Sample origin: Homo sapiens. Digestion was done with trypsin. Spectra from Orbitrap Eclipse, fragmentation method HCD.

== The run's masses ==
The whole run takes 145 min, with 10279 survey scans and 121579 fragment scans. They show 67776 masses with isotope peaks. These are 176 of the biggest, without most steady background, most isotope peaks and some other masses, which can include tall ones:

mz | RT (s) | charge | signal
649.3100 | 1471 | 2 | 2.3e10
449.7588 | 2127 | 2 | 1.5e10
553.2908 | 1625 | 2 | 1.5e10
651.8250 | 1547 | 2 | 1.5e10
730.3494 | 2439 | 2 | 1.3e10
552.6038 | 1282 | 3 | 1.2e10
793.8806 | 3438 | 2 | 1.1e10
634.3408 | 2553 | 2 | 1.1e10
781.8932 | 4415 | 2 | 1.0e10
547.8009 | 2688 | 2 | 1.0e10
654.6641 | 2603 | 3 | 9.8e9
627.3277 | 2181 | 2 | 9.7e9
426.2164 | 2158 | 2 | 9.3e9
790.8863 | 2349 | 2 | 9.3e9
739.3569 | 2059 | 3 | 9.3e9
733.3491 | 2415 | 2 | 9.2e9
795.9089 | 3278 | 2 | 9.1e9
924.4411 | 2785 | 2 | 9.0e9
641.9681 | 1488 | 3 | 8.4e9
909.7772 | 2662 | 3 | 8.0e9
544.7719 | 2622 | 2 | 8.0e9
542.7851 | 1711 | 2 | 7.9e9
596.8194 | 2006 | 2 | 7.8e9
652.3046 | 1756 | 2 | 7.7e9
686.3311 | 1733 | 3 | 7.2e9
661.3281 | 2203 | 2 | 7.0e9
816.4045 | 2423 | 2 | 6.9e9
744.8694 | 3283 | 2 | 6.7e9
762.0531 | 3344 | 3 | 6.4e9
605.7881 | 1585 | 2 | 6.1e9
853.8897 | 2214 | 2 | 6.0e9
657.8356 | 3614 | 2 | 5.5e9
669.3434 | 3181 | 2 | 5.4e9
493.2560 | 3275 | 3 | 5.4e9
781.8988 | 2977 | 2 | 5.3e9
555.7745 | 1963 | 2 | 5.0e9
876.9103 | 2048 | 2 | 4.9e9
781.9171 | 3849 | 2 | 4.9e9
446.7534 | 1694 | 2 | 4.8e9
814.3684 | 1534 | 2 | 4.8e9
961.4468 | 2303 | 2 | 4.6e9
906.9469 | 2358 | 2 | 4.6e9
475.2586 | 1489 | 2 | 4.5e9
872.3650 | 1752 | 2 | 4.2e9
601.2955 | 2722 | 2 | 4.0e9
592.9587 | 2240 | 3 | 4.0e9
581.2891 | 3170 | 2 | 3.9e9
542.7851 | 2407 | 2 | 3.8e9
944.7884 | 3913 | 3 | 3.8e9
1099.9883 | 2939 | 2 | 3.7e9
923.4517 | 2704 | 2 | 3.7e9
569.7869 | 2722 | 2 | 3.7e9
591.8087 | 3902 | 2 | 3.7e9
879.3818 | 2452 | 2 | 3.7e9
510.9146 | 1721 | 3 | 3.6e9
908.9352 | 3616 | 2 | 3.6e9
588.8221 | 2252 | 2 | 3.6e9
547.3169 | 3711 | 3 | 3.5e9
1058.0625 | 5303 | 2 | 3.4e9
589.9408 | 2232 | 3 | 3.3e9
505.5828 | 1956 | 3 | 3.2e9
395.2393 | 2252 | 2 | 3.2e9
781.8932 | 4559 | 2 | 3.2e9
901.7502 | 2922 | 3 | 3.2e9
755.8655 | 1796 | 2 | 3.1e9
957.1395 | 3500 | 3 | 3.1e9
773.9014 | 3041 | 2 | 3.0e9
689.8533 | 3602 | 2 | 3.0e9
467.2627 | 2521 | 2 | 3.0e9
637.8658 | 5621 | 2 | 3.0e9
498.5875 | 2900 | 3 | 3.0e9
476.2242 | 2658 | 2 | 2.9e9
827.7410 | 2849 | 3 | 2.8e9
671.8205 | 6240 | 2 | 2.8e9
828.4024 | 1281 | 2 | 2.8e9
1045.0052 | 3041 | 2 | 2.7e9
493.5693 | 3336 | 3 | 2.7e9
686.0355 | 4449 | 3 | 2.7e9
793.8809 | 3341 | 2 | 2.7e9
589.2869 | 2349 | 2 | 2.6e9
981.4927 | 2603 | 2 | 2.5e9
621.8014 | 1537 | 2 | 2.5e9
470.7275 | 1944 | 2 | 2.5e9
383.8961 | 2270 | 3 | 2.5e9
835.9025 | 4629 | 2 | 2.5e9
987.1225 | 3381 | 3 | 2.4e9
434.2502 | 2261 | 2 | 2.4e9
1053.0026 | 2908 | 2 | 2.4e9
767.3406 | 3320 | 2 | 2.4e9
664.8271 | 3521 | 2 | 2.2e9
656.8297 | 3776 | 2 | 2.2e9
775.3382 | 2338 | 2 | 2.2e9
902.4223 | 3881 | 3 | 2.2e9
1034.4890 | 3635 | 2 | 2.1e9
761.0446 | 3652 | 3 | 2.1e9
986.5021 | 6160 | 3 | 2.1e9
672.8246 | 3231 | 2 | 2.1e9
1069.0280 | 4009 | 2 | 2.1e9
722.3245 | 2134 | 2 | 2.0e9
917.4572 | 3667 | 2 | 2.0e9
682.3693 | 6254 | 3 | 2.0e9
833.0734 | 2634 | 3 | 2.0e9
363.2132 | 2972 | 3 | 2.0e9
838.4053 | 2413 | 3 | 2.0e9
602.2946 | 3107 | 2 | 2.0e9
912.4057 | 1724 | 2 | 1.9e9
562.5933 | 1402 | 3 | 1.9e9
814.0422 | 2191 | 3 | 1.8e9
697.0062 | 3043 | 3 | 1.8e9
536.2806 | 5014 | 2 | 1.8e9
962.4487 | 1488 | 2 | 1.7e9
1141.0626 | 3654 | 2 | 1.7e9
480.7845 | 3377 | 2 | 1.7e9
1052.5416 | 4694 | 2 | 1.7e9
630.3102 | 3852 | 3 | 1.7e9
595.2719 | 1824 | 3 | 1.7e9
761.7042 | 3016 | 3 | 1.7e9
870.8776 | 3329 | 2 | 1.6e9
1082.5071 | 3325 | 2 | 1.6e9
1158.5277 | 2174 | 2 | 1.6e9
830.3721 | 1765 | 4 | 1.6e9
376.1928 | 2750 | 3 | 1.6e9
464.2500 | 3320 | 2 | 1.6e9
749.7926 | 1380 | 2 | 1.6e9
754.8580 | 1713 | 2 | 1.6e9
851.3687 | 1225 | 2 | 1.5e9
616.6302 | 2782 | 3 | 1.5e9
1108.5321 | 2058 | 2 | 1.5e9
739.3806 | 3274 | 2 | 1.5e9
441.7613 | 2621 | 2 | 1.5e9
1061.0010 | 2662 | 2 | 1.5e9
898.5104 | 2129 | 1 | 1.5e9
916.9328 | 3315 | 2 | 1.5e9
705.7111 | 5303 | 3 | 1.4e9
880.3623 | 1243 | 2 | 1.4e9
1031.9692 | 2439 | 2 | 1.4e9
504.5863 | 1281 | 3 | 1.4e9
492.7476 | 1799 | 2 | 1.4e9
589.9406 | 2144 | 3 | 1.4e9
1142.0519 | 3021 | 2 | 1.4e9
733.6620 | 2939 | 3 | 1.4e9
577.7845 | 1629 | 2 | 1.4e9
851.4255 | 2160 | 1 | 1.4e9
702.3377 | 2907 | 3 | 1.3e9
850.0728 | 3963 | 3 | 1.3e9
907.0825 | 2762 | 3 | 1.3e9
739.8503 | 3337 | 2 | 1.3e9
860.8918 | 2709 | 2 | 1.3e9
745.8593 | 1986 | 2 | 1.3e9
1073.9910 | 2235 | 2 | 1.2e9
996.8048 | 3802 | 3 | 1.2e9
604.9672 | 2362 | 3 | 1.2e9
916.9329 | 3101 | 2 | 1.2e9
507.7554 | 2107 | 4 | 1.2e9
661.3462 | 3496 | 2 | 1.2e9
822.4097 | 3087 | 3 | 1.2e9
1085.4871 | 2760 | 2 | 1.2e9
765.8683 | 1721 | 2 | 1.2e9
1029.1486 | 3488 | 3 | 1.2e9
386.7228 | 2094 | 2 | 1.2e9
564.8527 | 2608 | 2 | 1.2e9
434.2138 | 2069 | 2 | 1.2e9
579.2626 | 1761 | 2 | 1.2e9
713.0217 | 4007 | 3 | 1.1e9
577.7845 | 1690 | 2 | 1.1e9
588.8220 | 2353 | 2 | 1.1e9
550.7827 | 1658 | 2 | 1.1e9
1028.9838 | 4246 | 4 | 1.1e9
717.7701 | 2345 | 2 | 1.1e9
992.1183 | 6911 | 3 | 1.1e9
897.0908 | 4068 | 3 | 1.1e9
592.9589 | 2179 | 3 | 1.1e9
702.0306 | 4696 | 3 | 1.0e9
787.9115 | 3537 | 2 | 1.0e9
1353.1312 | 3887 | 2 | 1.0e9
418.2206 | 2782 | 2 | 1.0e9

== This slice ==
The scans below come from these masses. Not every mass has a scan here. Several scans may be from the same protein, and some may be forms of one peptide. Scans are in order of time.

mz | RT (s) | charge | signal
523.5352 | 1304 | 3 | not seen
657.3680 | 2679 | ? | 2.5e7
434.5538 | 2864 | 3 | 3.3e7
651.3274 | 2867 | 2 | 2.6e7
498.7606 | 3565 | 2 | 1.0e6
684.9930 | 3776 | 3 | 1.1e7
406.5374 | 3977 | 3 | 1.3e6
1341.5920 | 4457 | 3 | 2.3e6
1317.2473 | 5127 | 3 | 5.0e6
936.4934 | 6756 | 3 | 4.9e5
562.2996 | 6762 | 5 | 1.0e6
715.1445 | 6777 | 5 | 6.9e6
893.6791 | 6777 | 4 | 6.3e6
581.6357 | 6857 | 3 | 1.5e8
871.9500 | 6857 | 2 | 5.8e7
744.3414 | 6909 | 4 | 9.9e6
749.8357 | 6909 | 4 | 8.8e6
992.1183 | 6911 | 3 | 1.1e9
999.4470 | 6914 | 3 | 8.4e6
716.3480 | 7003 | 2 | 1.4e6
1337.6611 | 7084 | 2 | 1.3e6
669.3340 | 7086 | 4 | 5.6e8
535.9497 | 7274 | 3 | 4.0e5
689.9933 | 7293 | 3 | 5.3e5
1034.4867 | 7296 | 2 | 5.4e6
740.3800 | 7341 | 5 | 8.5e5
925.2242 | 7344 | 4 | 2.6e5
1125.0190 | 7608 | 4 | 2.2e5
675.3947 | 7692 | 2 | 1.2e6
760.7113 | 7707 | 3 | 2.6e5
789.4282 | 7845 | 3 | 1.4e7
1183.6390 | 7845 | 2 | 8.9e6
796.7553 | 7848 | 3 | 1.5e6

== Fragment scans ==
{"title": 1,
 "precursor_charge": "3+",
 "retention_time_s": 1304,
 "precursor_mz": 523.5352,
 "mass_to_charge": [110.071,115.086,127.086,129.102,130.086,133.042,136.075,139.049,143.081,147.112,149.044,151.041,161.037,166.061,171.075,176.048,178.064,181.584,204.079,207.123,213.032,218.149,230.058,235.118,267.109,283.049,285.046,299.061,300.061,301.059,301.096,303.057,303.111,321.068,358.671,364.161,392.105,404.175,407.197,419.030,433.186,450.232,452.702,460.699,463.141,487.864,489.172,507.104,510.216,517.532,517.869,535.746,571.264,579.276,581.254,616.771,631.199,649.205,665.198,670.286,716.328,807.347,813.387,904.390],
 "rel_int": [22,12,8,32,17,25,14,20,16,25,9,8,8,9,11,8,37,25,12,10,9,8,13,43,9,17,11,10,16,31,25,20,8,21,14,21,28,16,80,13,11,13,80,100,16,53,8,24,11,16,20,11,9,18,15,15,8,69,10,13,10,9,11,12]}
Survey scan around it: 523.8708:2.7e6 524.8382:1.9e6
Top hit: no confident match

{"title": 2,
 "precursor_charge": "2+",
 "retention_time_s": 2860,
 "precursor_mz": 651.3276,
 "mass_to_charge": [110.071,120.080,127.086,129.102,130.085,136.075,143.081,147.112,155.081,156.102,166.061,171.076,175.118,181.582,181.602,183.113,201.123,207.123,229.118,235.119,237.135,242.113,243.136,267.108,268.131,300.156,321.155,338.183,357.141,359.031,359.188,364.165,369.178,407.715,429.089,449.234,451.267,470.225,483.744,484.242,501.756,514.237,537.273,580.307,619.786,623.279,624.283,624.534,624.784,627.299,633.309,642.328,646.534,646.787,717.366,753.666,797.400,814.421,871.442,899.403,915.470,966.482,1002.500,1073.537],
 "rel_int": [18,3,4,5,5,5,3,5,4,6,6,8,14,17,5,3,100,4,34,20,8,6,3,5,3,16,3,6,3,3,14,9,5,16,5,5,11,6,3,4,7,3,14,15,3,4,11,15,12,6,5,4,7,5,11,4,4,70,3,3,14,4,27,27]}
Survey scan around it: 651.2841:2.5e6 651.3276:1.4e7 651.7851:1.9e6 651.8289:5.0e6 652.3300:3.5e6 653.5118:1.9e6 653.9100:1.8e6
Top hit: DIASTPHELYR
ID confidence: 0.99
Source protein: Collagen alpha-2(VI) chain (COL6A2, P12110)
Assignments:
m/z 175.118: y1
m/z 338.183: y2
m/z 451.267: y3
m/z 580.307: y4
m/z 717.366: y5
m/z 359.188: y5++
m/z 814.421: y6
m/z 407.715: y6++
m/z 915.470: y7
m/z 1002.500: y8
m/z 501.756: y8++
m/z 1073.537: y9
m/z 537.273: y9++
m/z 229.118: b2
m/z 300.156: b3
m/z 321.155: y2-NH3
m/z 797.400: y6-NH3
m/z 449.234: y7-H2O++
m/z 369.178: b4-H2O
m/z 470.225: b5-H2O
m/z 201.123: a2
m/z 642.328: prec-H2O++
m/z 207.123: internal PH-CO
m/z 235.119: internal PH
m/z 243.136: internal EL
m/z 267.108: internal HE
m/z 364.165: internal PHE
m/z 110.071: imm(H)
m/z 136.075: imm(Y)

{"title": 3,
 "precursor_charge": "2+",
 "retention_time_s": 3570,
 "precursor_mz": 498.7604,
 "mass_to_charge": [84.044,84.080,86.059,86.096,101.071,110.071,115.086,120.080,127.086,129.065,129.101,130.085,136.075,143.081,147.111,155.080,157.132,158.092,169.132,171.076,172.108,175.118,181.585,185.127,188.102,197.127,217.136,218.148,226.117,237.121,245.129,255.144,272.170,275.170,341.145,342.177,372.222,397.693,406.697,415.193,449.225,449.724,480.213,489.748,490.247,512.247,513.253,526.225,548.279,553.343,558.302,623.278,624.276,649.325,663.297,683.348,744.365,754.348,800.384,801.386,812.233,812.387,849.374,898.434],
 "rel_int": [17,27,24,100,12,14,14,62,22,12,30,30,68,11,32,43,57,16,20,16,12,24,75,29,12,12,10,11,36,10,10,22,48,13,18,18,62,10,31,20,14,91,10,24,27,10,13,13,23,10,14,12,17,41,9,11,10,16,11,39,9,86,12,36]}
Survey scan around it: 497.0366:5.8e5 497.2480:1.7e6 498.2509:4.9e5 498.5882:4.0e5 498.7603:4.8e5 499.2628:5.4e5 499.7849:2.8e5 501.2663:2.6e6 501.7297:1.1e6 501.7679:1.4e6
Top hit: ALYTFEPR
ID confidence: 0.99
Source protein: Osteoclast-stimulating factor 1 (OSTF1, Q92882)
Assignments:
m/z 175.118: y1
m/z 272.170: y2
m/z 548.279: y4
m/z 649.325: y5
m/z 812.387: y6
m/z 406.697: y6++
m/z 185.127: b2
m/z 158.092: y1-NH3
m/z 255.144: y2-NH3
m/z 397.693: y6-H2O++
m/z 157.132: a2
m/z 489.748: prec-H2O++
m/z 490.247: prec-NH3++
m/z 84.044: imm(E-H2O)
m/z 86.096: imm(L/I)
m/z 120.080: imm(F)
m/z 136.075: imm(Y)

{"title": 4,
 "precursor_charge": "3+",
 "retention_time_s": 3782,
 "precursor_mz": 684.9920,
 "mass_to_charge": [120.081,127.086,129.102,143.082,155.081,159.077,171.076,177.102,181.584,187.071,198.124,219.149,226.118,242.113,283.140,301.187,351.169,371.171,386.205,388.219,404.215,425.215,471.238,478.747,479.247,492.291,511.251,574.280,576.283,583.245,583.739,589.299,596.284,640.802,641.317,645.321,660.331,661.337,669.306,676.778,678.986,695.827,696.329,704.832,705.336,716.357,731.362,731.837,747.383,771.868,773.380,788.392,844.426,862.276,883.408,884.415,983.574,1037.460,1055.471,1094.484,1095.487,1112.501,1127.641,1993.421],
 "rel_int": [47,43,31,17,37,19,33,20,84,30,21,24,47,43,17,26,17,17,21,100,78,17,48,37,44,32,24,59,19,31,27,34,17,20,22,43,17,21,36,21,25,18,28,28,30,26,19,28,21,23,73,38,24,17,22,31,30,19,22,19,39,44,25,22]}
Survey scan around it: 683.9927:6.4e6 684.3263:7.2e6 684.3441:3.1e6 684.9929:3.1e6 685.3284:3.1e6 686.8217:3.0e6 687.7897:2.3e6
Top hit: no confident match

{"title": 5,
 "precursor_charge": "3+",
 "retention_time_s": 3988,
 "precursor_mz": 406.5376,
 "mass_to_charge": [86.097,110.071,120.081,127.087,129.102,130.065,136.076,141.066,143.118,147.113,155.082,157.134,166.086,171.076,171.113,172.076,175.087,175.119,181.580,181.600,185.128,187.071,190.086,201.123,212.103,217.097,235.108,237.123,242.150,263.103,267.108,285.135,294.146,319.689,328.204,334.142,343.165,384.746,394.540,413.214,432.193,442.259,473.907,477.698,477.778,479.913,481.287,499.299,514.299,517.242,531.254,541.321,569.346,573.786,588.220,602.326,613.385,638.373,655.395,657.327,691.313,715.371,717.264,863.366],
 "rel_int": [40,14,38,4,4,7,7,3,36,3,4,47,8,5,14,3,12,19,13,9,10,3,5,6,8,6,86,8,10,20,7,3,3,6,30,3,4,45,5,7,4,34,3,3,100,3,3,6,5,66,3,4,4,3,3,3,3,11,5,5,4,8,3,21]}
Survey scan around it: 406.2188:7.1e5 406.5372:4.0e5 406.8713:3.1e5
Top hit: AIGIGDMFHEK
ID confidence: 0.99
Source protein: Collagen alpha-2(VI) chain (COL6A2, P12110)
Assignments:
m/z 147.113: y1
m/z 413.214: y3
m/z 863.366: y7
m/z 432.193: y7++
m/z 517.242: y9++
m/z 573.786: y10++
m/z 185.128: b2
m/z 242.150: b3
m/z 129.102: y1-H2O
m/z 157.134: a2
m/z 86.097: imm(L/I)
m/z 110.071: imm(H)
m/z 120.081: imm(F)

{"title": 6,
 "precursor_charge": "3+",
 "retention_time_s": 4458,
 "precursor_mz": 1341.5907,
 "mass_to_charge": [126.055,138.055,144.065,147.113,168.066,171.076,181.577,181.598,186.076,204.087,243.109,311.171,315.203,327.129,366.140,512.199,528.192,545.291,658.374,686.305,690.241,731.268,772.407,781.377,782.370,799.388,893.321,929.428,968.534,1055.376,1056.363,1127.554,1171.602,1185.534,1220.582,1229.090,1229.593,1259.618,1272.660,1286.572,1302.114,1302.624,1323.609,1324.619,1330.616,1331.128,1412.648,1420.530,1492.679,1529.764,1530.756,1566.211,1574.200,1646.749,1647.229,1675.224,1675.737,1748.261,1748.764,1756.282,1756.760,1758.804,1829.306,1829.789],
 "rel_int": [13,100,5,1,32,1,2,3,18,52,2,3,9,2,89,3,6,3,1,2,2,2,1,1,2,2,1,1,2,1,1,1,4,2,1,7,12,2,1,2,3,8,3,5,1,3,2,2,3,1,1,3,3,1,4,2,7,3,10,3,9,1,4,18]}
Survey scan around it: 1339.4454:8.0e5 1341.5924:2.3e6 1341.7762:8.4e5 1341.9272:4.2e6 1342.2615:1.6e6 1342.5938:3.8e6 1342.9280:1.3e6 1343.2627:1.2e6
Top hit: ADGTVNQIEGEATPVN[+1768.6395]LTEPAK
ID confidence: 0.90
Source protein: Apolipoprotein D (APOD, P05090)
Assignments:
m/z 147.113: y1
m/z 315.203: y3
m/z 545.291: y5
m/z 658.374: y6
m/z 772.407: y7
m/z 968.534: y9
m/z 686.305: b7
m/z 799.388: b8
m/z 1185.534: b12
m/z 1286.572: b13
m/z 327.129: b4-H2O
m/z 781.377: b8-H2O
m/z 782.370: b8-NH3
m/z 138.055: HexNAc fragment oxonium
m/z 144.065: HexNAc fragment oxonium
m/z 168.066: HexNAc-2H2O oxonium
m/z 186.076: HexNAc-H2O oxonium
m/z 204.087: HexNAc oxonium
m/z 366.140: HexHexNAc oxonium
m/z 512.199: HexHexNAcFuc oxonium
m/z 528.192: Hex2HexNAc oxonium
m/z 1127.554: Y0++
m/z 1229.090: Y1++
m/z 1302.114: Y1+Fuc++
m/z 1492.679: Y4++
m/z 243.109: internal NQ
m/z 311.171: internal PVN
m/z 1229.593: Y1++ M+1
m/z 1302.624: Y1+Fuc++ M+1

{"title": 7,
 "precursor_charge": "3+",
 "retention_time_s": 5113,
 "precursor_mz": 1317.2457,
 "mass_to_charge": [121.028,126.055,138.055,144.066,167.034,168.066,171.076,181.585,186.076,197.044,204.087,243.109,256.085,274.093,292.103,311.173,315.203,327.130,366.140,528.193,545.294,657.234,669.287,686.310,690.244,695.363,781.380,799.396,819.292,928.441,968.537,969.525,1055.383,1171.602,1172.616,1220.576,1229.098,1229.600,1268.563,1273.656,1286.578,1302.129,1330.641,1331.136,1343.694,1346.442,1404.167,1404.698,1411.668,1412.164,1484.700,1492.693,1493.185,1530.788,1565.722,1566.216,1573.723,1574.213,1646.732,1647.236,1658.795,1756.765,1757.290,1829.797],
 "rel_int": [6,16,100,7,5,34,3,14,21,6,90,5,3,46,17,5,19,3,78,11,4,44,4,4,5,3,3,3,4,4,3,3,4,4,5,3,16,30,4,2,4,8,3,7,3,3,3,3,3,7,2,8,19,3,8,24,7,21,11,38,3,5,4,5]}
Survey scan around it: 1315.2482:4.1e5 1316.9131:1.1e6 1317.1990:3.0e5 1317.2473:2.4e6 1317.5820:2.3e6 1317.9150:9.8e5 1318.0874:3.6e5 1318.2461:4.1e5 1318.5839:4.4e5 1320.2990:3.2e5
Top hit: ADGTVNQIEGEATPVN[+1694.6027]LTEPAK at M+1
ID confidence: 0.90
Source protein: Apolipoprotein D (APOD, P05090)
Assignments:
m/z 315.203: y3
m/z 545.294: y5
m/z 968.537: y9
m/z 686.310: b7
m/z 799.396: b8
m/z 928.441: b9
m/z 1286.578: b13
m/z 327.130: b4-H2O
m/z 669.287: b7-NH3
m/z 781.380: b8-H2O
m/z 1268.563: b13-H2O
m/z 138.055: HexNAc fragment oxonium
m/z 144.066: HexNAc fragment oxonium
m/z 168.066: HexNAc-2H2O oxonium
m/z 186.076: HexNAc-H2O oxonium
m/z 204.087: HexNAc oxonium
m/z 274.093: NeuAc-H2O oxonium
m/z 292.103: NeuAc oxonium
m/z 366.140: HexHexNAc oxonium
m/z 528.193: Hex2HexNAc oxonium
m/z 657.234: HexHexNAcNeuAc oxonium
m/z 1229.098: Y1++
m/z 1302.129: Y1+Fuc++
m/z 1330.641: Y2++
m/z 1411.668: Y3++
m/z 1492.693: Y4++
m/z 1573.723: Y5++
m/z 243.109: internal NQ
m/z 311.173: internal PVN
m/z 1229.600: Y1++ M+1
m/z 1331.136: Y2++ M+1
m/z 1412.164: Y3++ M+1
m/z 1493.185: Y4++ M+1
m/z 1574.213: Y5++ M+1

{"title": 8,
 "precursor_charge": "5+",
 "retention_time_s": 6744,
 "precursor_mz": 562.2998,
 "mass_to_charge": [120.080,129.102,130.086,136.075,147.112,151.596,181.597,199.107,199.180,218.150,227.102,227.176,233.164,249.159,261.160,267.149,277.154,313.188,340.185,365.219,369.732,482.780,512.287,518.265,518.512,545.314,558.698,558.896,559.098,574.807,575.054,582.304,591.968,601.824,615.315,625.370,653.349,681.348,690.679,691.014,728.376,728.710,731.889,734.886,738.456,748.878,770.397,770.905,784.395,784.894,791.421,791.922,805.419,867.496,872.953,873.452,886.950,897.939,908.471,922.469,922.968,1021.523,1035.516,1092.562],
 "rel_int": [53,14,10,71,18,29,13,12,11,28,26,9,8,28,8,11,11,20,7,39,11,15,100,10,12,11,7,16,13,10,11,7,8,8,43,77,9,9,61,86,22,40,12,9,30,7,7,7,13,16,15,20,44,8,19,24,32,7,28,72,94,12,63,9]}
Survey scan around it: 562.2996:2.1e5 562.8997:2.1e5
Top hit: YLYEIARRHPYFYAPELLFFAK
ID confidence: 0.99
Source protein: Albumin (ALB, P02768)
Assignments:
m/z 147.112: y1
m/z 218.150: y2
m/z 365.219: y3
m/z 512.287: y4
m/z 625.370: y5
m/z 313.188: y5++
m/z 738.456: y6
m/z 369.732: y6++
m/z 867.496: y7
m/z 482.780: y8++
m/z 277.154: b2
m/z 601.824: b9++
m/z 731.889: b11++
m/z 805.419: b12++
m/z 886.950: b13++
m/z 922.469: b14++
m/z 615.315: b14+++
m/z 1035.516: b16++
m/z 690.679: b16+++
m/z 728.376: b17+++
m/z 129.102: y1-H2O
m/z 130.086: y1-NH3
m/z 249.159: a2
m/z 558.698: prec-H2O^5
m/z 558.896: prec-NH3^5
m/z 199.107: internal PE-CO
m/z 199.180: internal LL-CO
m/z 227.102: internal PE
m/z 227.176: internal LL
m/z 233.164: internal LF-CO
m/z 261.160: internal LF
m/z 340.185: internal PEL
m/z 120.080: imm(F)
m/z 136.075: imm(Y)
m/z 559.098: prec-NH3^5 M+1
m/z 691.014: b16+++ M+1
m/z 728.710: b17+++ M+1
m/z 922.968: b14++ M+1

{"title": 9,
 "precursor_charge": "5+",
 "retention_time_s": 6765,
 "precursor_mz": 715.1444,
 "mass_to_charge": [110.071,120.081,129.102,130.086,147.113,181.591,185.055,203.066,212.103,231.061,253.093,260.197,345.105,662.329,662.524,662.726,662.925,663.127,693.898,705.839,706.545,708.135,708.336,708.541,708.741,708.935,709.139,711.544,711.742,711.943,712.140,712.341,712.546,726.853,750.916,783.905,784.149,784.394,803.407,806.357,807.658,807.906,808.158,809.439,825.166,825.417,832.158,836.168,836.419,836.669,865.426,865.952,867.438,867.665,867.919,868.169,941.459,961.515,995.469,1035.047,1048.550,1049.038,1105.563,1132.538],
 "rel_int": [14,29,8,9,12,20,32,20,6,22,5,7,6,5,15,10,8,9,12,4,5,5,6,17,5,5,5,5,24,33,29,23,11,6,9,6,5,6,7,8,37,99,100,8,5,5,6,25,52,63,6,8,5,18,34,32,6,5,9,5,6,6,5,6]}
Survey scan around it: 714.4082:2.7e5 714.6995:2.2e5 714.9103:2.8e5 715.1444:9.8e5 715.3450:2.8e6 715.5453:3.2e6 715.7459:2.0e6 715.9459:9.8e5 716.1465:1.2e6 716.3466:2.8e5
Top hit: DDNPNLPRLVRPEVDVMC[+57.0215]TAFHDNEETFLK
ID confidence: 0.90
Source protein: Albumin (ALB, P02768)
Assignments:
m/z 147.113: y1
m/z 260.197: y2
m/z 995.469: y8
m/z 1132.538: y9
m/z 806.357: y13++
m/z 231.061: b2
m/z 345.105: b3
m/z 865.952: b15++
m/z 129.102: y1-H2O
m/z 130.086: y1-NH3
m/z 203.066: a2
m/z 711.544: prec-H2O^5
m/z 711.742: prec-NH3^5
m/z 110.071: imm(H)
m/z 120.081: imm(F)
m/z 711.943: prec-NH3^5 M+1
m/z 712.140: prec-NH3^5 M+2
m/z 712.341: prec-NH3^5 M+3

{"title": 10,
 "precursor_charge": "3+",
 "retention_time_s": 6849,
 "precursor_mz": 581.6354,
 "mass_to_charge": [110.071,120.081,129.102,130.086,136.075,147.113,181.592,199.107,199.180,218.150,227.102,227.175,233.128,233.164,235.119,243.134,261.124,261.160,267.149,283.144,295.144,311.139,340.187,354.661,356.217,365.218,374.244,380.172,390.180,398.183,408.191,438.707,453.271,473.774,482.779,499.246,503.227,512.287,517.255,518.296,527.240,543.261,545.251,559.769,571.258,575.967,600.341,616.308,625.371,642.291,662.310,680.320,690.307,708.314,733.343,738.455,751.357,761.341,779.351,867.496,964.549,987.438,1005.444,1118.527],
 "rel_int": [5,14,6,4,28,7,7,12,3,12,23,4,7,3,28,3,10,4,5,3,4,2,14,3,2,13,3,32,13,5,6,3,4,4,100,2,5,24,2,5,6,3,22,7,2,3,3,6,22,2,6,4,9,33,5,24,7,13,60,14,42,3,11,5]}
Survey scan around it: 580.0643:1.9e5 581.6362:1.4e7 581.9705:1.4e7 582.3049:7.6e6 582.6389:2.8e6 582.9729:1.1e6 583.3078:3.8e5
Compared with scan 8, this peptide measures about 1064.58 Da lighter. Recurring here: that scan's y1, y2, y3, y4, y5, y6, y7 and y8++. Shifted by that mass, divided by the ion's charge: that scan's b13++ to 354.661 (b5++ here), b14++ to 390.180 (b6++ here), b16++ to 503.227 (b8++ here).
Top hit: HPYFYAPELLFFAK
ID confidence: 0.99
Source protein: Albumin (ALB, P02768)
Assignments:
m/z 147.113: y1
m/z 218.150: y2
m/z 365.218: y3
m/z 512.287: y4
m/z 625.371: y5
m/z 738.455: y6
m/z 867.496: y7
m/z 964.549: y8
m/z 482.779: y8++
m/z 518.296: y9++
m/z 235.119: b2
m/z 398.183: b3
m/z 545.251: b4
m/z 708.314: b5
m/z 354.661: b5++
m/z 779.351: b6
m/z 390.180: b6++
m/z 438.707: b7++
m/z 1005.444: b8
m/z 503.227: b8++
m/z 1118.527: b9
m/z 559.769: b9++
m/z 616.308: b10++
m/z 129.102: y1-H2O
m/z 130.086: y1-NH3
m/z 473.774: y8-H2O++
m/z 380.172: b3-H2O
m/z 527.240: b4-H2O
m/z 690.307: b5-H2O
m/z 761.341: b6-H2O
m/z 987.438: b8-H2O
m/z 517.255: a4
m/z 680.320: a5
m/z 751.357: a6
m/z 575.967: prec-NH3+++
m/z 199.107: internal PE-CO
m/z 199.180: internal LL-CO
m/z 227.102: internal PE
m/z 227.175: internal LL
m/z 233.128: internal PY-CO
m/z 233.164: internal LF-CO
m/z 243.134: internal EL
m/z 261.124: internal PY
m/z 261.160: internal LF
m/z 267.149: internal FF-CO
m/z 283.144: internal YF-CO
m/z 295.144: internal FF
m/z 311.139: internal YF
m/z 340.187: internal PEL
m/z 356.217: internal ELL
m/z 374.244: internal LLF
m/z 408.191: internal PYF
m/z 453.271: internal PELL
m/z 571.258: internal PYFY
m/z 600.341: internal PELLF
m/z 642.291: internal PYFYA
m/z 110.071: imm(H)
m/z 120.081: imm(F)
m/z 136.075: imm(Y)

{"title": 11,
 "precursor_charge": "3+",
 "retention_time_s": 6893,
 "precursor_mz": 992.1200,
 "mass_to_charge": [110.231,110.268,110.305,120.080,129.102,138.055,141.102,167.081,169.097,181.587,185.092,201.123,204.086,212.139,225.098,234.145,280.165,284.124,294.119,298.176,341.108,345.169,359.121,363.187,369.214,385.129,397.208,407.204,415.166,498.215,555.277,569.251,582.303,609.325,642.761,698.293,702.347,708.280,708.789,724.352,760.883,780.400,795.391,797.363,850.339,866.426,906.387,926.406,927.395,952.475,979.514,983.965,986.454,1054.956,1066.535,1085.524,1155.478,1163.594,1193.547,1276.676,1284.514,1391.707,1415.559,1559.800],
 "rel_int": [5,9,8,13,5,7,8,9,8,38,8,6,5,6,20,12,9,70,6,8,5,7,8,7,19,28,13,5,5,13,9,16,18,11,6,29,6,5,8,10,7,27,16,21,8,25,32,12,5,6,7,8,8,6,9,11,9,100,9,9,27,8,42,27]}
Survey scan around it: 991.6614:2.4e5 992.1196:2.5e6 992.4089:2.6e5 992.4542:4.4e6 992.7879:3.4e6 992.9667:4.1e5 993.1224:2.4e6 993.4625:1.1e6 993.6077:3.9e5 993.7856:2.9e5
Top hit: SHC[+57.0215]IAEVENDEMPADLPSLAADFVESK
ID confidence: 0.99
Source protein: Albumin (ALB, P02768)
Assignments:
m/z 234.145: y2
m/z 363.187: y3
m/z 609.325: y5
m/z 724.352: y6
m/z 795.391: y7
m/z 866.426: y8
m/z 979.514: y9
m/z 1066.535: y10
m/z 1163.594: y11
m/z 582.303: y11++
m/z 1276.676: y12
m/z 1391.707: y13
m/z 1559.800: y15
m/z 780.400: y15++
m/z 225.098: b2
m/z 385.129: b3
m/z 498.215: b4
m/z 569.251: b5
m/z 698.293: b6
m/z 797.363: b7
m/z 926.406: b8
m/z 1155.478: b10
m/z 1284.514: b11
m/z 642.761: b11++
m/z 1415.559: b12
m/z 708.280: b12++
m/z 906.387: b16++
m/z 1054.956: b19++
m/z 129.102: y1-H2O
m/z 986.454: prec-NH3+++
m/z 141.102: internal PA-CO
m/z 167.081: internal PS-H2O
m/z 169.097: internal PA
m/z 185.092: internal PS
m/z 201.123: internal SL
m/z 280.165: internal LPS-H2O
m/z 284.124: internal PAD
m/z 298.176: internal LPS
m/z 341.108: internal END-H2O
m/z 359.121: internal END
m/z 369.214: internal PSLA
m/z 397.208: internal PADL
m/z 415.166: internal MPAD
m/z 555.277: internal PSLAAD
m/z 120.080: imm(F)

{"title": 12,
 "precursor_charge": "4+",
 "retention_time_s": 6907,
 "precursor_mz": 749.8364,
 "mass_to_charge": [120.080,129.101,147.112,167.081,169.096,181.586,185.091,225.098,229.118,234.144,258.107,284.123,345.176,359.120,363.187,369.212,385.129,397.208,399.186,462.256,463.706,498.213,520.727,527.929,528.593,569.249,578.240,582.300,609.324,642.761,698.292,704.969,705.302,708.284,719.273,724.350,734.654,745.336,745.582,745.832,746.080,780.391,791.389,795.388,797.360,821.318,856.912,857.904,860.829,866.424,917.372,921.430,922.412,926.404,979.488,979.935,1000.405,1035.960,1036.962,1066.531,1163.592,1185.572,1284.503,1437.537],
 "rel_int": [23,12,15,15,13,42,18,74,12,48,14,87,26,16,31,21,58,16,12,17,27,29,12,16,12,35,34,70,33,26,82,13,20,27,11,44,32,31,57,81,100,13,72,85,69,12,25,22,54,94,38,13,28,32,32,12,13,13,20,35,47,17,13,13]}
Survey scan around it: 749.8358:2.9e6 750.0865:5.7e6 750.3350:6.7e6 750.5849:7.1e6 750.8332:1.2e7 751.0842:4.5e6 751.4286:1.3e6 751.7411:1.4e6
Compared with scan 11, the neutral mass is about 21.98 Da heavier. The peaks in common include scan 11's y3, y5, y6, y7, y8, y10, y11 and y11++. Moved by the same mass, divided by the ion's charge: that scan's b16++ to 917.372, y15++ to 791.389.
Top hit: SHC[+57.0215]IAEVENDEMPADLPSLAADFVESK plus a sodium ion in place of a proton (+21.982 Da), site not determined
ID confidence: 0.90
Source protein: Albumin (ALB, P02768)
Assignments:
m/z 147.112: y1
m/z 234.144: y2
m/z 363.187: y3
m/z 462.256: y4
m/z 609.324: y5
m/z 724.350: y6
m/z 795.388: y7
m/z 866.424: y8
m/z 1066.531: y10
m/z 1163.592: y11
m/z 582.300: y11++
m/z 791.389: y15++
m/z 856.912: y16++
m/z 921.430: y17++
m/z 1035.960: y19++
m/z 225.098: b2
m/z 385.129: b3
m/z 498.213: b4
m/z 569.249: b5
m/z 698.292: b6
m/z 797.360: b7
m/z 399.186: b7++
m/z 926.404: b8
m/z 463.706: b8++
m/z 520.727: b9++
m/z 578.240: b10++
m/z 1284.503: b11
m/z 642.761: b11++
m/z 708.284: b12++
m/z 860.829: b15++
m/z 917.372: b16++
m/z 129.101: y1-H2O
m/z 345.176: y3-H2O
m/z 1000.405: b18-H2O++
m/z 745.336: prec-H2O++++
m/z 745.582: prec-NH3++++
m/z 167.081: internal PS-H2O
m/z 169.096: internal PA
m/z 185.091: internal PS
m/z 229.118: internal EV
m/z 258.107: internal AAD
m/z 359.120: internal END
m/z 369.212: internal PSLA
m/z 120.080: imm(F)
m/z 745.832: prec-NH3++++ M+1
m/z 746.080: prec-NH3++++ M+2

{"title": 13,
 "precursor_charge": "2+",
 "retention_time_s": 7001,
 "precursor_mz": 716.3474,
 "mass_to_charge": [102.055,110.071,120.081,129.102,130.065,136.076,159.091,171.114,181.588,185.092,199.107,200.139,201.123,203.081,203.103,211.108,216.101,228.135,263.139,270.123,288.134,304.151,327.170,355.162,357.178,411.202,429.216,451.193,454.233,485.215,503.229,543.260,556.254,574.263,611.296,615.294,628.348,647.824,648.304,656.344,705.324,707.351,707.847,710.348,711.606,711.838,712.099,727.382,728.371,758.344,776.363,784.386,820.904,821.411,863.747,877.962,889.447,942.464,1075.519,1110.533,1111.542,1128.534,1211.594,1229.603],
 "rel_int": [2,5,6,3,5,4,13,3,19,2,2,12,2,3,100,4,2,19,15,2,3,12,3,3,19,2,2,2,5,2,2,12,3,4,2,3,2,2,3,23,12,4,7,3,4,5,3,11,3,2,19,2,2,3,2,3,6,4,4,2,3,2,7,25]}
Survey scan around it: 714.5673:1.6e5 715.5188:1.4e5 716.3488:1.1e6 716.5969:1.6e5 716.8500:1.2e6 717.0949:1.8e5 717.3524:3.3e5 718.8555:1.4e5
Top hit: NLEWIAGGTWTPS
ID confidence: 0.99
Source protein: Collagen alpha-2(VI) chain (COL6A2, P12110)
Assignments:
m/z 203.103: y2
m/z 304.151: y3
m/z 648.304: y6
m/z 705.324: y7
m/z 776.363: y8
m/z 889.447: y9
m/z 1075.519: y10
m/z 228.135: b2
m/z 357.178: b3
m/z 543.260: b4
m/z 656.344: b5
m/z 727.382: b6
m/z 942.464: b9
m/z 1229.603: b11
m/z 185.092: y2-H2O
m/z 758.344: y8-H2O
m/z 211.108: b2-NH3
m/z 710.348: b6-NH3
m/z 1110.533: b10-H2O
m/z 1111.542: b10-NH3
m/z 1211.594: b11-H2O
m/z 200.139: a2
m/z 628.348: a5
m/z 707.351: prec-H2O++
m/z 707.847: prec-NH3++
m/z 171.114: internal TP-CO
m/z 199.107: internal TP
m/z 216.101: internal GGT
m/z 270.123: internal TW-H2O
m/z 288.134: internal TW
m/z 411.202: internal LEW-H2O
m/z 429.216: internal LEW
m/z 102.055: imm(E)
m/z 159.091: imm(W)

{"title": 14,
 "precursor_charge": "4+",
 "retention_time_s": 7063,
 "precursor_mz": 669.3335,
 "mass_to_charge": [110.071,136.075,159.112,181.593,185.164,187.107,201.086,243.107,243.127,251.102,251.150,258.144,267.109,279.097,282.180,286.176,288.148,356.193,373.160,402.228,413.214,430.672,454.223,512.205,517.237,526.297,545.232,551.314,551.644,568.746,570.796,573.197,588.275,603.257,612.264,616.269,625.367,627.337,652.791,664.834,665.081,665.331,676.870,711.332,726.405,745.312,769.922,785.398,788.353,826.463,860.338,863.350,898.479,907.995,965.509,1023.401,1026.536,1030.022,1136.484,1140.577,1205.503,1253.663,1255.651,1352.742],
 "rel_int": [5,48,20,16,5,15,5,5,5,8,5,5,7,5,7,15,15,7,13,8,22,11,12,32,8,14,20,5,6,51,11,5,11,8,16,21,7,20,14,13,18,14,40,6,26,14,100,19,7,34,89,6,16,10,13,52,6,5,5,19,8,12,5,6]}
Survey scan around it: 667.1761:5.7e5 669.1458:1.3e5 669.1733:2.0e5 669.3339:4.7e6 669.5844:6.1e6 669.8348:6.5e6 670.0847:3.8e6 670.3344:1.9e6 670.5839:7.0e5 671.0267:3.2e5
Top hit: RMPC[+57.0215]AEDYLSVVLNQLC[+57.0215]VLHEK
ID confidence: 0.99
Source protein: Albumin (ALB, P02768)
Assignments:
m/z 413.214: y3
m/z 526.297: y4
m/z 625.367: y5
m/z 785.398: y6
m/z 898.479: y7
m/z 1026.536: y8
m/z 1140.577: y9
m/z 570.796: y9++
m/z 1253.663: y10
m/z 627.337: y10++
m/z 1352.742: y11
m/z 676.870: y11++
m/z 726.405: y12++
m/z 769.922: y13++
m/z 826.463: y14++
m/z 551.314: y14+++
m/z 907.995: y15++
m/z 965.509: y16++
m/z 1030.022: y17++
m/z 288.148: b2
m/z 545.232: b4
m/z 616.269: b5
m/z 745.312: b6
m/z 373.160: b6++
m/z 860.338: b7
m/z 430.672: b7++
m/z 1023.401: b8
m/z 512.205: b8++
m/z 1136.484: b9
m/z 568.746: b9++
m/z 612.264: b10++
m/z 711.332: b12++
m/z 258.144: y2-H2O
m/z 1205.503: b10-H2O
m/z 603.257: b10-H2O++
m/z 652.791: b11-H2O++
m/z 517.237: a4
m/z 588.275: a5
m/z 664.834: prec-H2O++++
m/z 665.081: prec-NH3++++
m/z 159.112: internal SV-CO
m/z 187.107: internal SV
m/z 201.086: internal AE
m/z 243.107: internal NQ
m/z 251.102: internal DY-CO
m/z 251.150: internal LH
m/z 267.109: internal HE
m/z 279.097: internal DY
m/z 286.176: internal SVV
m/z 356.193: internal LNQ
m/z 573.197: internal PC[+57.0215]AED
m/z 110.071: imm(H)
m/z 136.075: imm(Y)
m/z 551.644: y14+++ M+1
m/z 665.331: prec-NH3++++ M+1

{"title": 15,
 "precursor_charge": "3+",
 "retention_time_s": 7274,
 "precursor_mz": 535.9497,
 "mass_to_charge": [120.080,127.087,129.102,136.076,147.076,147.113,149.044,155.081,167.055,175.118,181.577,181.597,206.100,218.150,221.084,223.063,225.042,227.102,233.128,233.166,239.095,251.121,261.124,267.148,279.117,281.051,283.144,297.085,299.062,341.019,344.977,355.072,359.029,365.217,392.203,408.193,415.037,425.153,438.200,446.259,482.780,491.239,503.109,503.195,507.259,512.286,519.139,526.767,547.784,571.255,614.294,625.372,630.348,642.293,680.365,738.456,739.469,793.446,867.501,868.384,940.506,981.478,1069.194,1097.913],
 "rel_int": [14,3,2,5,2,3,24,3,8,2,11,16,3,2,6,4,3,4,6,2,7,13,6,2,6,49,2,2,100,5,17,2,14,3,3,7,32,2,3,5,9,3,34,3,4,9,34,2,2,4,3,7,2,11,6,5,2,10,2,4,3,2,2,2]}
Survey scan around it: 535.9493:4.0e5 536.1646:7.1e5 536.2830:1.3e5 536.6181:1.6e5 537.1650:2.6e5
Against scan 10, the neutral mass is about 137.06 Da lighter. Recurring here: scan 10's y1, y2, y3, y4, y5, y6, y7 and y8++. Shifted by that mass: scan 10's b3 to 261.124 (b2 here), b4 to 408.193 (b3 here), b5 to 571.255 (b4 here), b6 to 642.293 (b5 here), b8 to 868.384 (b7 here).
Top hit: PYFYAPELLFFAK
ID confidence: 0.99
Source protein: Albumin (ALB, P02768)
Assignments:
m/z 147.113: y1
m/z 218.150: y2
m/z 365.217: y3
m/z 512.286: y4
m/z 625.372: y5
m/z 738.456: y6
m/z 867.501: y7
m/z 482.780: y8++
m/z 261.124: b2
m/z 408.193: b3
m/z 571.255: b4
m/z 642.293: b5
m/z 868.384: b7
m/z 981.478: b8
m/z 129.102: y1-H2O
m/z 233.128: a2
m/z 614.294: a5
m/z 120.080: imm(F)
m/z 136.076: imm(Y)

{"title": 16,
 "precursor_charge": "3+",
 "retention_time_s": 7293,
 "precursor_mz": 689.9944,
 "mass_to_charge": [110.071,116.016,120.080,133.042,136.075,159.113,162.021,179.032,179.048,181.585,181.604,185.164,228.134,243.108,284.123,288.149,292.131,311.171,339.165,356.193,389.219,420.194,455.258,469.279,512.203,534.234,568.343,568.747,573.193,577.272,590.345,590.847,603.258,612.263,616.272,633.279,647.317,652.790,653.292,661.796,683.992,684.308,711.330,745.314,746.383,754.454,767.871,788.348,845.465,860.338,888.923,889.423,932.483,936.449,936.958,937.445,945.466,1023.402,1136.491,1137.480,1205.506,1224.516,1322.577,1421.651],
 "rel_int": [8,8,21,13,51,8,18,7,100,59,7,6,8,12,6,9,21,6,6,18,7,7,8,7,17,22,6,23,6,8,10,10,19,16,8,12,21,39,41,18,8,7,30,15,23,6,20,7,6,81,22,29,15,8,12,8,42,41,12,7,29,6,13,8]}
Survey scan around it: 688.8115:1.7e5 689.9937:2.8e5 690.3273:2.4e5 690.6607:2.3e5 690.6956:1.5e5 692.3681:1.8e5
Compared with scan 14, this peptide measures about 606.34 Da lighter. The peaks in common include scan 14's b6, b7, b8, b8++, b9, b9++, b10++ and b12++. Moved by the same mass: scan 14's y6 to 179.048 (y1 here), y7 to 292.131 (y2 here), y8 to 420.194 (y3 here), y9 to 534.234 (y4 here), y10 to 647.317 (y5 here).
Top hit: RMPC[+57.0215]AEDYLSVVLNQLC[+57.0215]
ID confidence: 0.99
Source protein: Albumin (ALB, P02768)
Assignments:
m/z 179.048: y1
m/z 292.131: y2
m/z 420.194: y3
m/z 534.234: y4
m/z 647.317: y5
m/z 746.383: y6
m/z 845.465: y7
m/z 932.483: y8
m/z 288.149: b2
m/z 616.272: b5
m/z 745.314: b6
m/z 860.338: b7
m/z 1023.402: b8
m/z 512.203: b8++
m/z 1136.491: b9
m/z 568.747: b9++
m/z 612.263: b10++
m/z 1322.577: b11
m/z 661.796: b11++
m/z 1421.651: b12
m/z 711.330: b12++
m/z 767.871: b13++
m/z 888.923: b15++
m/z 945.466: b16++
m/z 1205.506: b10-H2O
m/z 603.258: b10-H2O++
m/z 652.790: b11-H2O++
m/z 653.292: b11-NH3++
m/z 936.449: b16-H2O++
m/z 936.958: b16-NH3++
m/z 683.992: prec-H2O+++
m/z 684.308: prec-NH3+++
m/z 228.134: internal LN
m/z 243.108: internal NQ
m/z 356.193: internal LNQ
m/z 455.258: internal VLNQ
m/z 469.279: internal LNQL
m/z 573.193: internal PC[+57.0215]AED
m/z 133.042: imm(C(cam))
m/z 136.075: imm(Y)
m/z 889.423: b15++ M+1

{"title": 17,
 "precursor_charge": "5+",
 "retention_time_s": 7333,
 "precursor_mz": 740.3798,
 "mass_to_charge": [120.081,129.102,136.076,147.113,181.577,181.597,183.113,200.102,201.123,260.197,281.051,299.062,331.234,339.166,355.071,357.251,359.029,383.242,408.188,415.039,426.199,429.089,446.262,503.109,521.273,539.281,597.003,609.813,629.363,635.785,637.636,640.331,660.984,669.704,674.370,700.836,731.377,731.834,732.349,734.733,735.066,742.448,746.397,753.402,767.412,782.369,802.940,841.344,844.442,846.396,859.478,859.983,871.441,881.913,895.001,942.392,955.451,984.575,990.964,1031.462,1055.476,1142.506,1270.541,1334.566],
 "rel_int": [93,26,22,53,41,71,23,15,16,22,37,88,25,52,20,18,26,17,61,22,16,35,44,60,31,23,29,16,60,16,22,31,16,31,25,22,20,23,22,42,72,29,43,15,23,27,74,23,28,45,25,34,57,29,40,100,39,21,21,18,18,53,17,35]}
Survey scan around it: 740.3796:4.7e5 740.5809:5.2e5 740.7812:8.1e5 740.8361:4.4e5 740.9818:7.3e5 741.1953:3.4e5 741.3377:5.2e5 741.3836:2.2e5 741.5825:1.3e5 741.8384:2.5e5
Top hit: FKDLGEENFKALVLIAFAQYLQQC[+57.0215]PFEDHVK
ID confidence: 0.90
Source protein: Albumin (ALB, P02768)
Assignments:
m/z 147.113: y1
m/z 383.242: y3
m/z 871.441: y7
m/z 1031.462: y8
m/z 700.836: y11++
m/z 782.369: y12++
m/z 846.396: y13++
m/z 881.913: y14++
m/z 955.451: y15++
m/z 990.964: y16++
m/z 660.984: y16+++
m/z 746.397: b13++
m/z 802.940: b14++
m/z 859.478: b15++
m/z 895.001: b16++
m/z 597.003: b16+++
m/z 669.704: b18+++
m/z 129.102: y1-H2O
m/z 1142.506: y9-NH3
m/z 1270.541: y10-NH3
m/z 635.785: y10-NH3++
m/z 120.081: imm(F)
m/z 136.076: imm(Y)
m/z 859.983: b15++ M+1

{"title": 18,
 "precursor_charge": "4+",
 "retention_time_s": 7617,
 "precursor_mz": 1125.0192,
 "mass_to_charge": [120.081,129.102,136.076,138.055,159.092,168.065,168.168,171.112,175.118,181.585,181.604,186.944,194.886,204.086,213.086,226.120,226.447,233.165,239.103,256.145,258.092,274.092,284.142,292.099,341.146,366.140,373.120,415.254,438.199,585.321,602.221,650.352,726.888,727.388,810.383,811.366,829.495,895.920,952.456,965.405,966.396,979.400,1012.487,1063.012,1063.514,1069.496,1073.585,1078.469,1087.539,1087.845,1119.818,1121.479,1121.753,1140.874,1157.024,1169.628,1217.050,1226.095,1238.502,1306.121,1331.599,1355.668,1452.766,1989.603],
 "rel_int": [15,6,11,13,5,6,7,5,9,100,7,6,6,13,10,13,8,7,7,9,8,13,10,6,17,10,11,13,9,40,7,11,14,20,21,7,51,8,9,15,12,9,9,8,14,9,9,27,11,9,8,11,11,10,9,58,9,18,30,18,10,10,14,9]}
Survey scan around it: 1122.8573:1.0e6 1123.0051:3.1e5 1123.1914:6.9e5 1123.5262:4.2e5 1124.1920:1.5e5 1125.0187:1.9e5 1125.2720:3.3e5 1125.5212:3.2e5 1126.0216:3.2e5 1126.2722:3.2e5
Top hit: FIDDMEDVLC[+57.0215]PDPQIVC[+57.0215]PDLPC[+57.0215]QTDAPWPGGEPPVTFLR
ID confidence: 0.60
Source protein: a variant or close relative of Collagen alpha-2(VI) chain (COL6A2, P12110), if the peptide is right
Assignments:
m/z 175.118: y1
m/z 829.495: y7
m/z 415.254: y7++
m/z 1169.628: y11
m/z 585.321: y11++
m/z 1452.766: y13
m/z 726.888: y13++
m/z 1063.012: y19++
m/z 965.405: b8
m/z 1078.469: b9
m/z 1238.502: b10
m/z 233.165: a2
m/z 341.146: internal DPQ
m/z 373.120: internal C[+57.0215]PD
m/z 438.199: internal PDPQ
m/z 602.221: internal PC[+57.0215]QTD
m/z 650.352: internal PDPQIV
m/z 120.081: imm(F)
m/z 159.092: imm(W)
m/z 727.388: y13++ M+1
m/z 1063.514: y19++ M+1

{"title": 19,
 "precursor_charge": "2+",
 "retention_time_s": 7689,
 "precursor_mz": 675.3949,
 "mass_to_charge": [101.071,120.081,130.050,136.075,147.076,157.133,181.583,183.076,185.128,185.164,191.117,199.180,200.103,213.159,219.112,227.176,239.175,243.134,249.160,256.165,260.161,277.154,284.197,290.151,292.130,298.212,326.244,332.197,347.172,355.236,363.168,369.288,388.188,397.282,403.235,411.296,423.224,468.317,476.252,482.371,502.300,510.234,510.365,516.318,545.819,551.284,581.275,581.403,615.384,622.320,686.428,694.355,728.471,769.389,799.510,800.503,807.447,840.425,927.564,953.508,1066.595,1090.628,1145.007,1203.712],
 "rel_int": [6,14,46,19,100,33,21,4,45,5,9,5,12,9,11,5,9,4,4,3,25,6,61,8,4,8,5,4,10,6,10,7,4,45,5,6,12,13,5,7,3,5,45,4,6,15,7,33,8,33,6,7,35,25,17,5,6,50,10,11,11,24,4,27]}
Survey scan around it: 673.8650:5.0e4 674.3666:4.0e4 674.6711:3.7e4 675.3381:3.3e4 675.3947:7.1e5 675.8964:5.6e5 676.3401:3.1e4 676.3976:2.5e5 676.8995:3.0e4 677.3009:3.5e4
Top hit: ALVLIAFAQYLQ
ID confidence: 0.99
Source protein: Albumin (ALB, P02768)
Assignments:
m/z 147.076: y1
m/z 260.161: y2
m/z 423.224: y3
m/z 551.284: y4
m/z 622.320: y5
m/z 769.389: y6
m/z 840.425: y7
m/z 953.508: y8
m/z 1066.595: y9
m/z 185.128: b2
m/z 284.197: b3
m/z 397.282: b4
m/z 510.365: b5
m/z 581.403: b6
m/z 728.471: b7
m/z 799.510: b8
m/z 927.564: b9
m/z 1090.628: b10
m/z 1203.712: b11
m/z 130.050: y1-NH3
m/z 243.134: y2-NH3
m/z 157.133: a2
m/z 369.288: a4
m/z 482.371: a5
m/z 185.164: internal LV-CO
m/z 191.117: internal AF-CO
m/z 199.180: internal LI-CO
m/z 200.103: internal AQ
m/z 213.159: internal LV
m/z 219.112: internal AF
m/z 227.176: internal LI
m/z 249.160: internal YL-CO
m/z 277.154: internal YL
m/z 290.151: internal AFA
m/z 292.130: internal QY
m/z 298.212: internal LIA
m/z 326.244: internal LVL
m/z 332.197: internal IAF
m/z 347.172: internal FAQ
m/z 363.168: internal AQY
m/z 403.235: internal IAFA
m/z 476.252: internal AQYL
m/z 510.234: internal FAQY
m/z 101.071: imm(Q)
m/z 120.081: imm(F)
m/z 136.075: imm(Y)

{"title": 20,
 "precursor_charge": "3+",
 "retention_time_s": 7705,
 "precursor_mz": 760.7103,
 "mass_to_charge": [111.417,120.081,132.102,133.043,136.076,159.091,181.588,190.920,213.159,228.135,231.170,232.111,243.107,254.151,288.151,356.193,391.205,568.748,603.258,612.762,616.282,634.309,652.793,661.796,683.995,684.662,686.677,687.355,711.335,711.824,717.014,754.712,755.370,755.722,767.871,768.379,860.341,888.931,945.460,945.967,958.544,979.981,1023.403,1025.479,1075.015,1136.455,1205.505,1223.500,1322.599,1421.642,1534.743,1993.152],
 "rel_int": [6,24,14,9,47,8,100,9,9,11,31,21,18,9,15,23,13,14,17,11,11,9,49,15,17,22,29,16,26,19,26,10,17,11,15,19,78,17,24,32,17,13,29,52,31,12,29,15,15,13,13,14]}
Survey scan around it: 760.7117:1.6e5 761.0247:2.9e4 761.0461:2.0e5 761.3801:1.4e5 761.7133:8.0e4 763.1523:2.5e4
Compared with scan 16, this peptide measures about 212.15 Da heavier. Shared peaks include scan 16's b9++, b11, b11++, b12, b12++, b13++, b15++ and b16++. Moved by the same mass: that scan's y1 to 391.205 (y3 here), y6 to 958.544 (y8 here).
Top hit: RMPC[+57.0215]AEDYLSVVLNQLC[+57.0215]VL
ID confidence: 0.99
Source protein: Albumin (ALB, P02768)
Assignments:
m/z 132.102: y1
m/z 231.170: y2
m/z 391.205: y3
m/z 958.544: y8
m/z 288.151: b2
m/z 860.341: b7
m/z 1023.403: b8
m/z 568.748: b9++
m/z 1223.500: b10
m/z 1322.599: b11
m/z 661.796: b11++
m/z 1421.642: b12
m/z 711.335: b12++
m/z 1534.743: b13
m/z 767.871: b13++
m/z 888.931: b15++
m/z 945.460: b16++
m/z 1025.479: b17++
m/z 1075.015: b18++
m/z 213.159: y2-H2O
m/z 1205.505: b10-H2O
m/z 603.258: b10-H2O++
m/z 652.793: b11-H2O++
m/z 754.712: prec-H2O+++
m/z 228.135: internal LN
m/z 243.107: internal NQ
m/z 356.193: internal LNQ
m/z 133.043: imm(C(cam))
m/z 136.076: imm(Y)
m/z 768.379: b13++ M+1
m/z 945.967: b16++ M+1

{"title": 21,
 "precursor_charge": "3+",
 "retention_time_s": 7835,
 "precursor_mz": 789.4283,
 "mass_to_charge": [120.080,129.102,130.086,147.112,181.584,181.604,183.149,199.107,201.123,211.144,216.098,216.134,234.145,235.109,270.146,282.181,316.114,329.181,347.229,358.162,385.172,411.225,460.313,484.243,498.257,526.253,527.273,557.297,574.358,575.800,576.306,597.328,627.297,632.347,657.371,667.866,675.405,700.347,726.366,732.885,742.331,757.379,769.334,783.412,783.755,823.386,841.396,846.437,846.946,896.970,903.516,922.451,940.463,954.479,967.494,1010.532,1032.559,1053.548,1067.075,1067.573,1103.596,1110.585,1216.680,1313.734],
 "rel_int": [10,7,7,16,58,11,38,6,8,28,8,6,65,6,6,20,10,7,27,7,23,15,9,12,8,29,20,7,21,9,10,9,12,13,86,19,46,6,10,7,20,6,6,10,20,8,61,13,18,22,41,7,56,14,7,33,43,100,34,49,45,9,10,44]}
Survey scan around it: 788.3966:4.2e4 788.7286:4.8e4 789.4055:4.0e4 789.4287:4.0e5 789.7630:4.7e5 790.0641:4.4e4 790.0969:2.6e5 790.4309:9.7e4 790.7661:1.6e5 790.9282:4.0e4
Top hit: VPTADLEDVLPLAEDITNILSK
ID confidence: 0.98
Source protein: Vitamin D-binding protein (GC, P02774)
Assignments:
m/z 147.112: y1
m/z 234.145: y2
m/z 347.229: y3
m/z 460.313: y4
m/z 574.358: y5
m/z 675.405: y6
m/z 903.516: y8
m/z 1032.559: y9
m/z 1103.596: y10
m/z 1216.680: y11
m/z 1313.734: y12
m/z 657.371: y12++
m/z 484.243: b5
m/z 597.328: b6
m/z 726.366: b7
m/z 841.396: b8
m/z 940.463: b9
m/z 1053.548: b10
m/z 129.102: y1-H2O
m/z 130.086: y1-NH3
m/z 216.134: y2-H2O
m/z 823.386: b8-H2O
m/z 922.451: b9-H2O
m/z 783.755: prec-NH3+++
m/z 183.149: internal LP-CO
m/z 199.107: internal PT
m/z 201.123: internal LS
m/z 211.144: internal LP
m/z 216.098: internal TN
m/z 270.146: internal PTA
m/z 282.181: internal PLA
m/z 316.114: internal AED
m/z 329.181: internal ITN
m/z 358.162: internal DLE
m/z 385.172: internal PTAD
m/z 411.225: internal PLAE
m/z 498.257: internal PTADL
m/z 526.253: internal PLAED
m/z 627.297: internal PTADLE

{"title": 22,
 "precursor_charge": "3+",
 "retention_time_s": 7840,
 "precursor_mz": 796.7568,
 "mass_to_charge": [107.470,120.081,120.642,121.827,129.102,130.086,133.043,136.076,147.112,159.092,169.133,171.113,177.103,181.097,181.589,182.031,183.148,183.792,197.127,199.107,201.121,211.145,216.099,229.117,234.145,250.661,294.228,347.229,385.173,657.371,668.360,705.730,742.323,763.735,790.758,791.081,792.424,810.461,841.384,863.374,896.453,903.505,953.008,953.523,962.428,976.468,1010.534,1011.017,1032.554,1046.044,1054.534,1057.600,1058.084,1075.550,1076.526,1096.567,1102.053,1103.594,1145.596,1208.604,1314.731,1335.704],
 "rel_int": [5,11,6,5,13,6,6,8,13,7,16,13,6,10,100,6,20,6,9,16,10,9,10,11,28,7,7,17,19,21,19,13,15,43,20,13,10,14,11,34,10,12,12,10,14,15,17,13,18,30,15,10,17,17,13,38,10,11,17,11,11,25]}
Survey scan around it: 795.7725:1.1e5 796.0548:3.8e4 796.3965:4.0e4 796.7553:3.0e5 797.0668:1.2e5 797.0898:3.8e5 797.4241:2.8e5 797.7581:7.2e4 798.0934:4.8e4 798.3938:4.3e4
Compared with scan 21, this peptide measures about 21.99 Da heavier. The peaks in common include that scan's y1, y2, y3, y8, y9, y10 and y12++. Shifted by that mass: that scan's b8 to 863.374.
Top hit: VPTADLEDVLPLAEDITNILSK, carrying a sodium ion in place of a proton (+21.982 Da) at an undetermined site
ID confidence: 0.90
Source protein: Vitamin D-binding protein (GC, P02774)
Assignments:
m/z 147.112: y1
m/z 234.145: y2
m/z 347.229: y3
m/z 903.505: y8
m/z 1032.554: y9
m/z 1103.594: y10
m/z 657.371: y12++
m/z 953.008: y17++
m/z 1010.534: y18++
m/z 1046.044: y19++
m/z 1096.567: y20++
m/z 763.735: y21+++
m/z 197.127: b2
m/z 863.374: b8
m/z 129.102: y1-H2O
m/z 130.086: y1-NH3
m/z 169.133: a2
m/z 790.758: prec-H2O+++
m/z 791.081: prec-NH3+++
m/z 385.173: internal PTAD

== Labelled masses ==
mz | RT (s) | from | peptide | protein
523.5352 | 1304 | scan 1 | not assigned | -
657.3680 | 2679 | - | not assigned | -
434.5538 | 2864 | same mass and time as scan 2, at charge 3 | DIASTPHELYR | COL6A2
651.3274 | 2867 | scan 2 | DIASTPHELYR | COL6A2
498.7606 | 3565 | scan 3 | ALYTFEPR | OSTF1
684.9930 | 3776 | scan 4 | not assigned | -
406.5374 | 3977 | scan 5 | AIGIGDMFHEK | COL6A2
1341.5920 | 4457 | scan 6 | ADGTVNQIEGEATPVN[+1768.6395]LTEPAK | APOD
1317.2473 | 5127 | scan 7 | ADGTVNQIEGEATPVN[+1694.6027]LTEPAK at M+1 | APOD
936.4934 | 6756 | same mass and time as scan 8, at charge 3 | YLYEIARRHPYFYAPELLFFAK | ALB
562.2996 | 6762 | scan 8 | YLYEIARRHPYFYAPELLFFAK | ALB
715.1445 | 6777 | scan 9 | DDNPNLPRLVRPEVDVMC[+57.0215]TAFHDNEETFLK | ALB
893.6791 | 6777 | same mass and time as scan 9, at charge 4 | DDNPNLPRLVRPEVDVMC[+57.0215]TAFHDNEETFLK | ALB
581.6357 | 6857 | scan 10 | HPYFYAPELLFFAK | ALB
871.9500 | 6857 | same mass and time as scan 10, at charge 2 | HPYFYAPELLFFAK | ALB
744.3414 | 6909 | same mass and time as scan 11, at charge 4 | SHC[+57.0215]IAEVENDEMPADLPSLAADFVESK | ALB
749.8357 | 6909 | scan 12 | SHC[+57.0215]IAEVENDEMPADLPSLAADFVESK plus a sodium ion in place of a proton (+21.982 Da), site not determined | ALB
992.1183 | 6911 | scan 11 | SHC[+57.0215]IAEVENDEMPADLPSLAADFVESK | ALB
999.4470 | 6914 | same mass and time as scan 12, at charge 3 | SHC[+57.0215]IAEVENDEMPADLPSLAADFVESK and a sodium ion in place of a proton (+21.982 Da), position not fixed by the fragments | ALB
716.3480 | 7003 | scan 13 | NLEWIAGGTWTPS | COL6A2
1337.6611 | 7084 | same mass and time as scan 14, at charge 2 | RMPC[+57.0215]AEDYLSVVLNQLC[+57.0215]VLHEK | ALB
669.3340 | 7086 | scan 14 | RMPC[+57.0215]AEDYLSVVLNQLC[+57.0215]VLHEK | ALB
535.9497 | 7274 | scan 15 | PYFYAPELLFFAK | ALB
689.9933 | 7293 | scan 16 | RMPC[+57.0215]AEDYLSVVLNQLC[+57.0215] | ALB
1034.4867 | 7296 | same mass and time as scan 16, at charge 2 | RMPC[+57.0215]AEDYLSVVLNQLC[+57.0215] | ALB
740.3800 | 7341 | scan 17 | FKDLGEENFKALVLIAFAQYLQQC[+57.0215]PFEDHVK | ALB
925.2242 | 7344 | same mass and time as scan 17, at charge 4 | FKDLGEENFKALVLIAFAQYLQQC[+57.0215]PFEDHVK | ALB
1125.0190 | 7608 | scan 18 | FIDDMEDVLC[+57.0215]PDPQIVC[+57.0215]PDLPC[+57.0215]QTDAPWPGGEPPVTFLR (uncertain) | a variant or close relative of COL6A2, if the peptide is right
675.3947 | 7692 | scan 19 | ALVLIAFAQYLQ | ALB
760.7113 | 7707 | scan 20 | RMPC[+57.0215]AEDYLSVVLNQLC[+57.0215]VL | ALB
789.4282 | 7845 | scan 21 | VPTADLEDVLPLAEDITNILSK | GC
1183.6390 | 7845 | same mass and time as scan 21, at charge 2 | VPTADLEDVLPLAEDITNILSK | GC
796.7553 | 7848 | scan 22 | VPTADLEDVLPLAEDITNILSK with a sodium ion in place of a proton (+21.982 Da); the site is not settled | GC

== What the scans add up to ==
- Scans 2, 5 and 13: 3 peptides of Collagen alpha-2(VI) chain (COL6A2, P12110). These scans cover residues 203-213, 693-705 and 756-766 of its 1019 residues. Scan 18 may belong here too.
- Scans 8, 9, 10, 11, 12, 14, 15, 16, 17, 19 and 20: 10 peptides of Albumin (ALB, P02768). These scans cover residues 35-65, 131-160, 162-183, 311-337 and 469-490 of its 609 residues.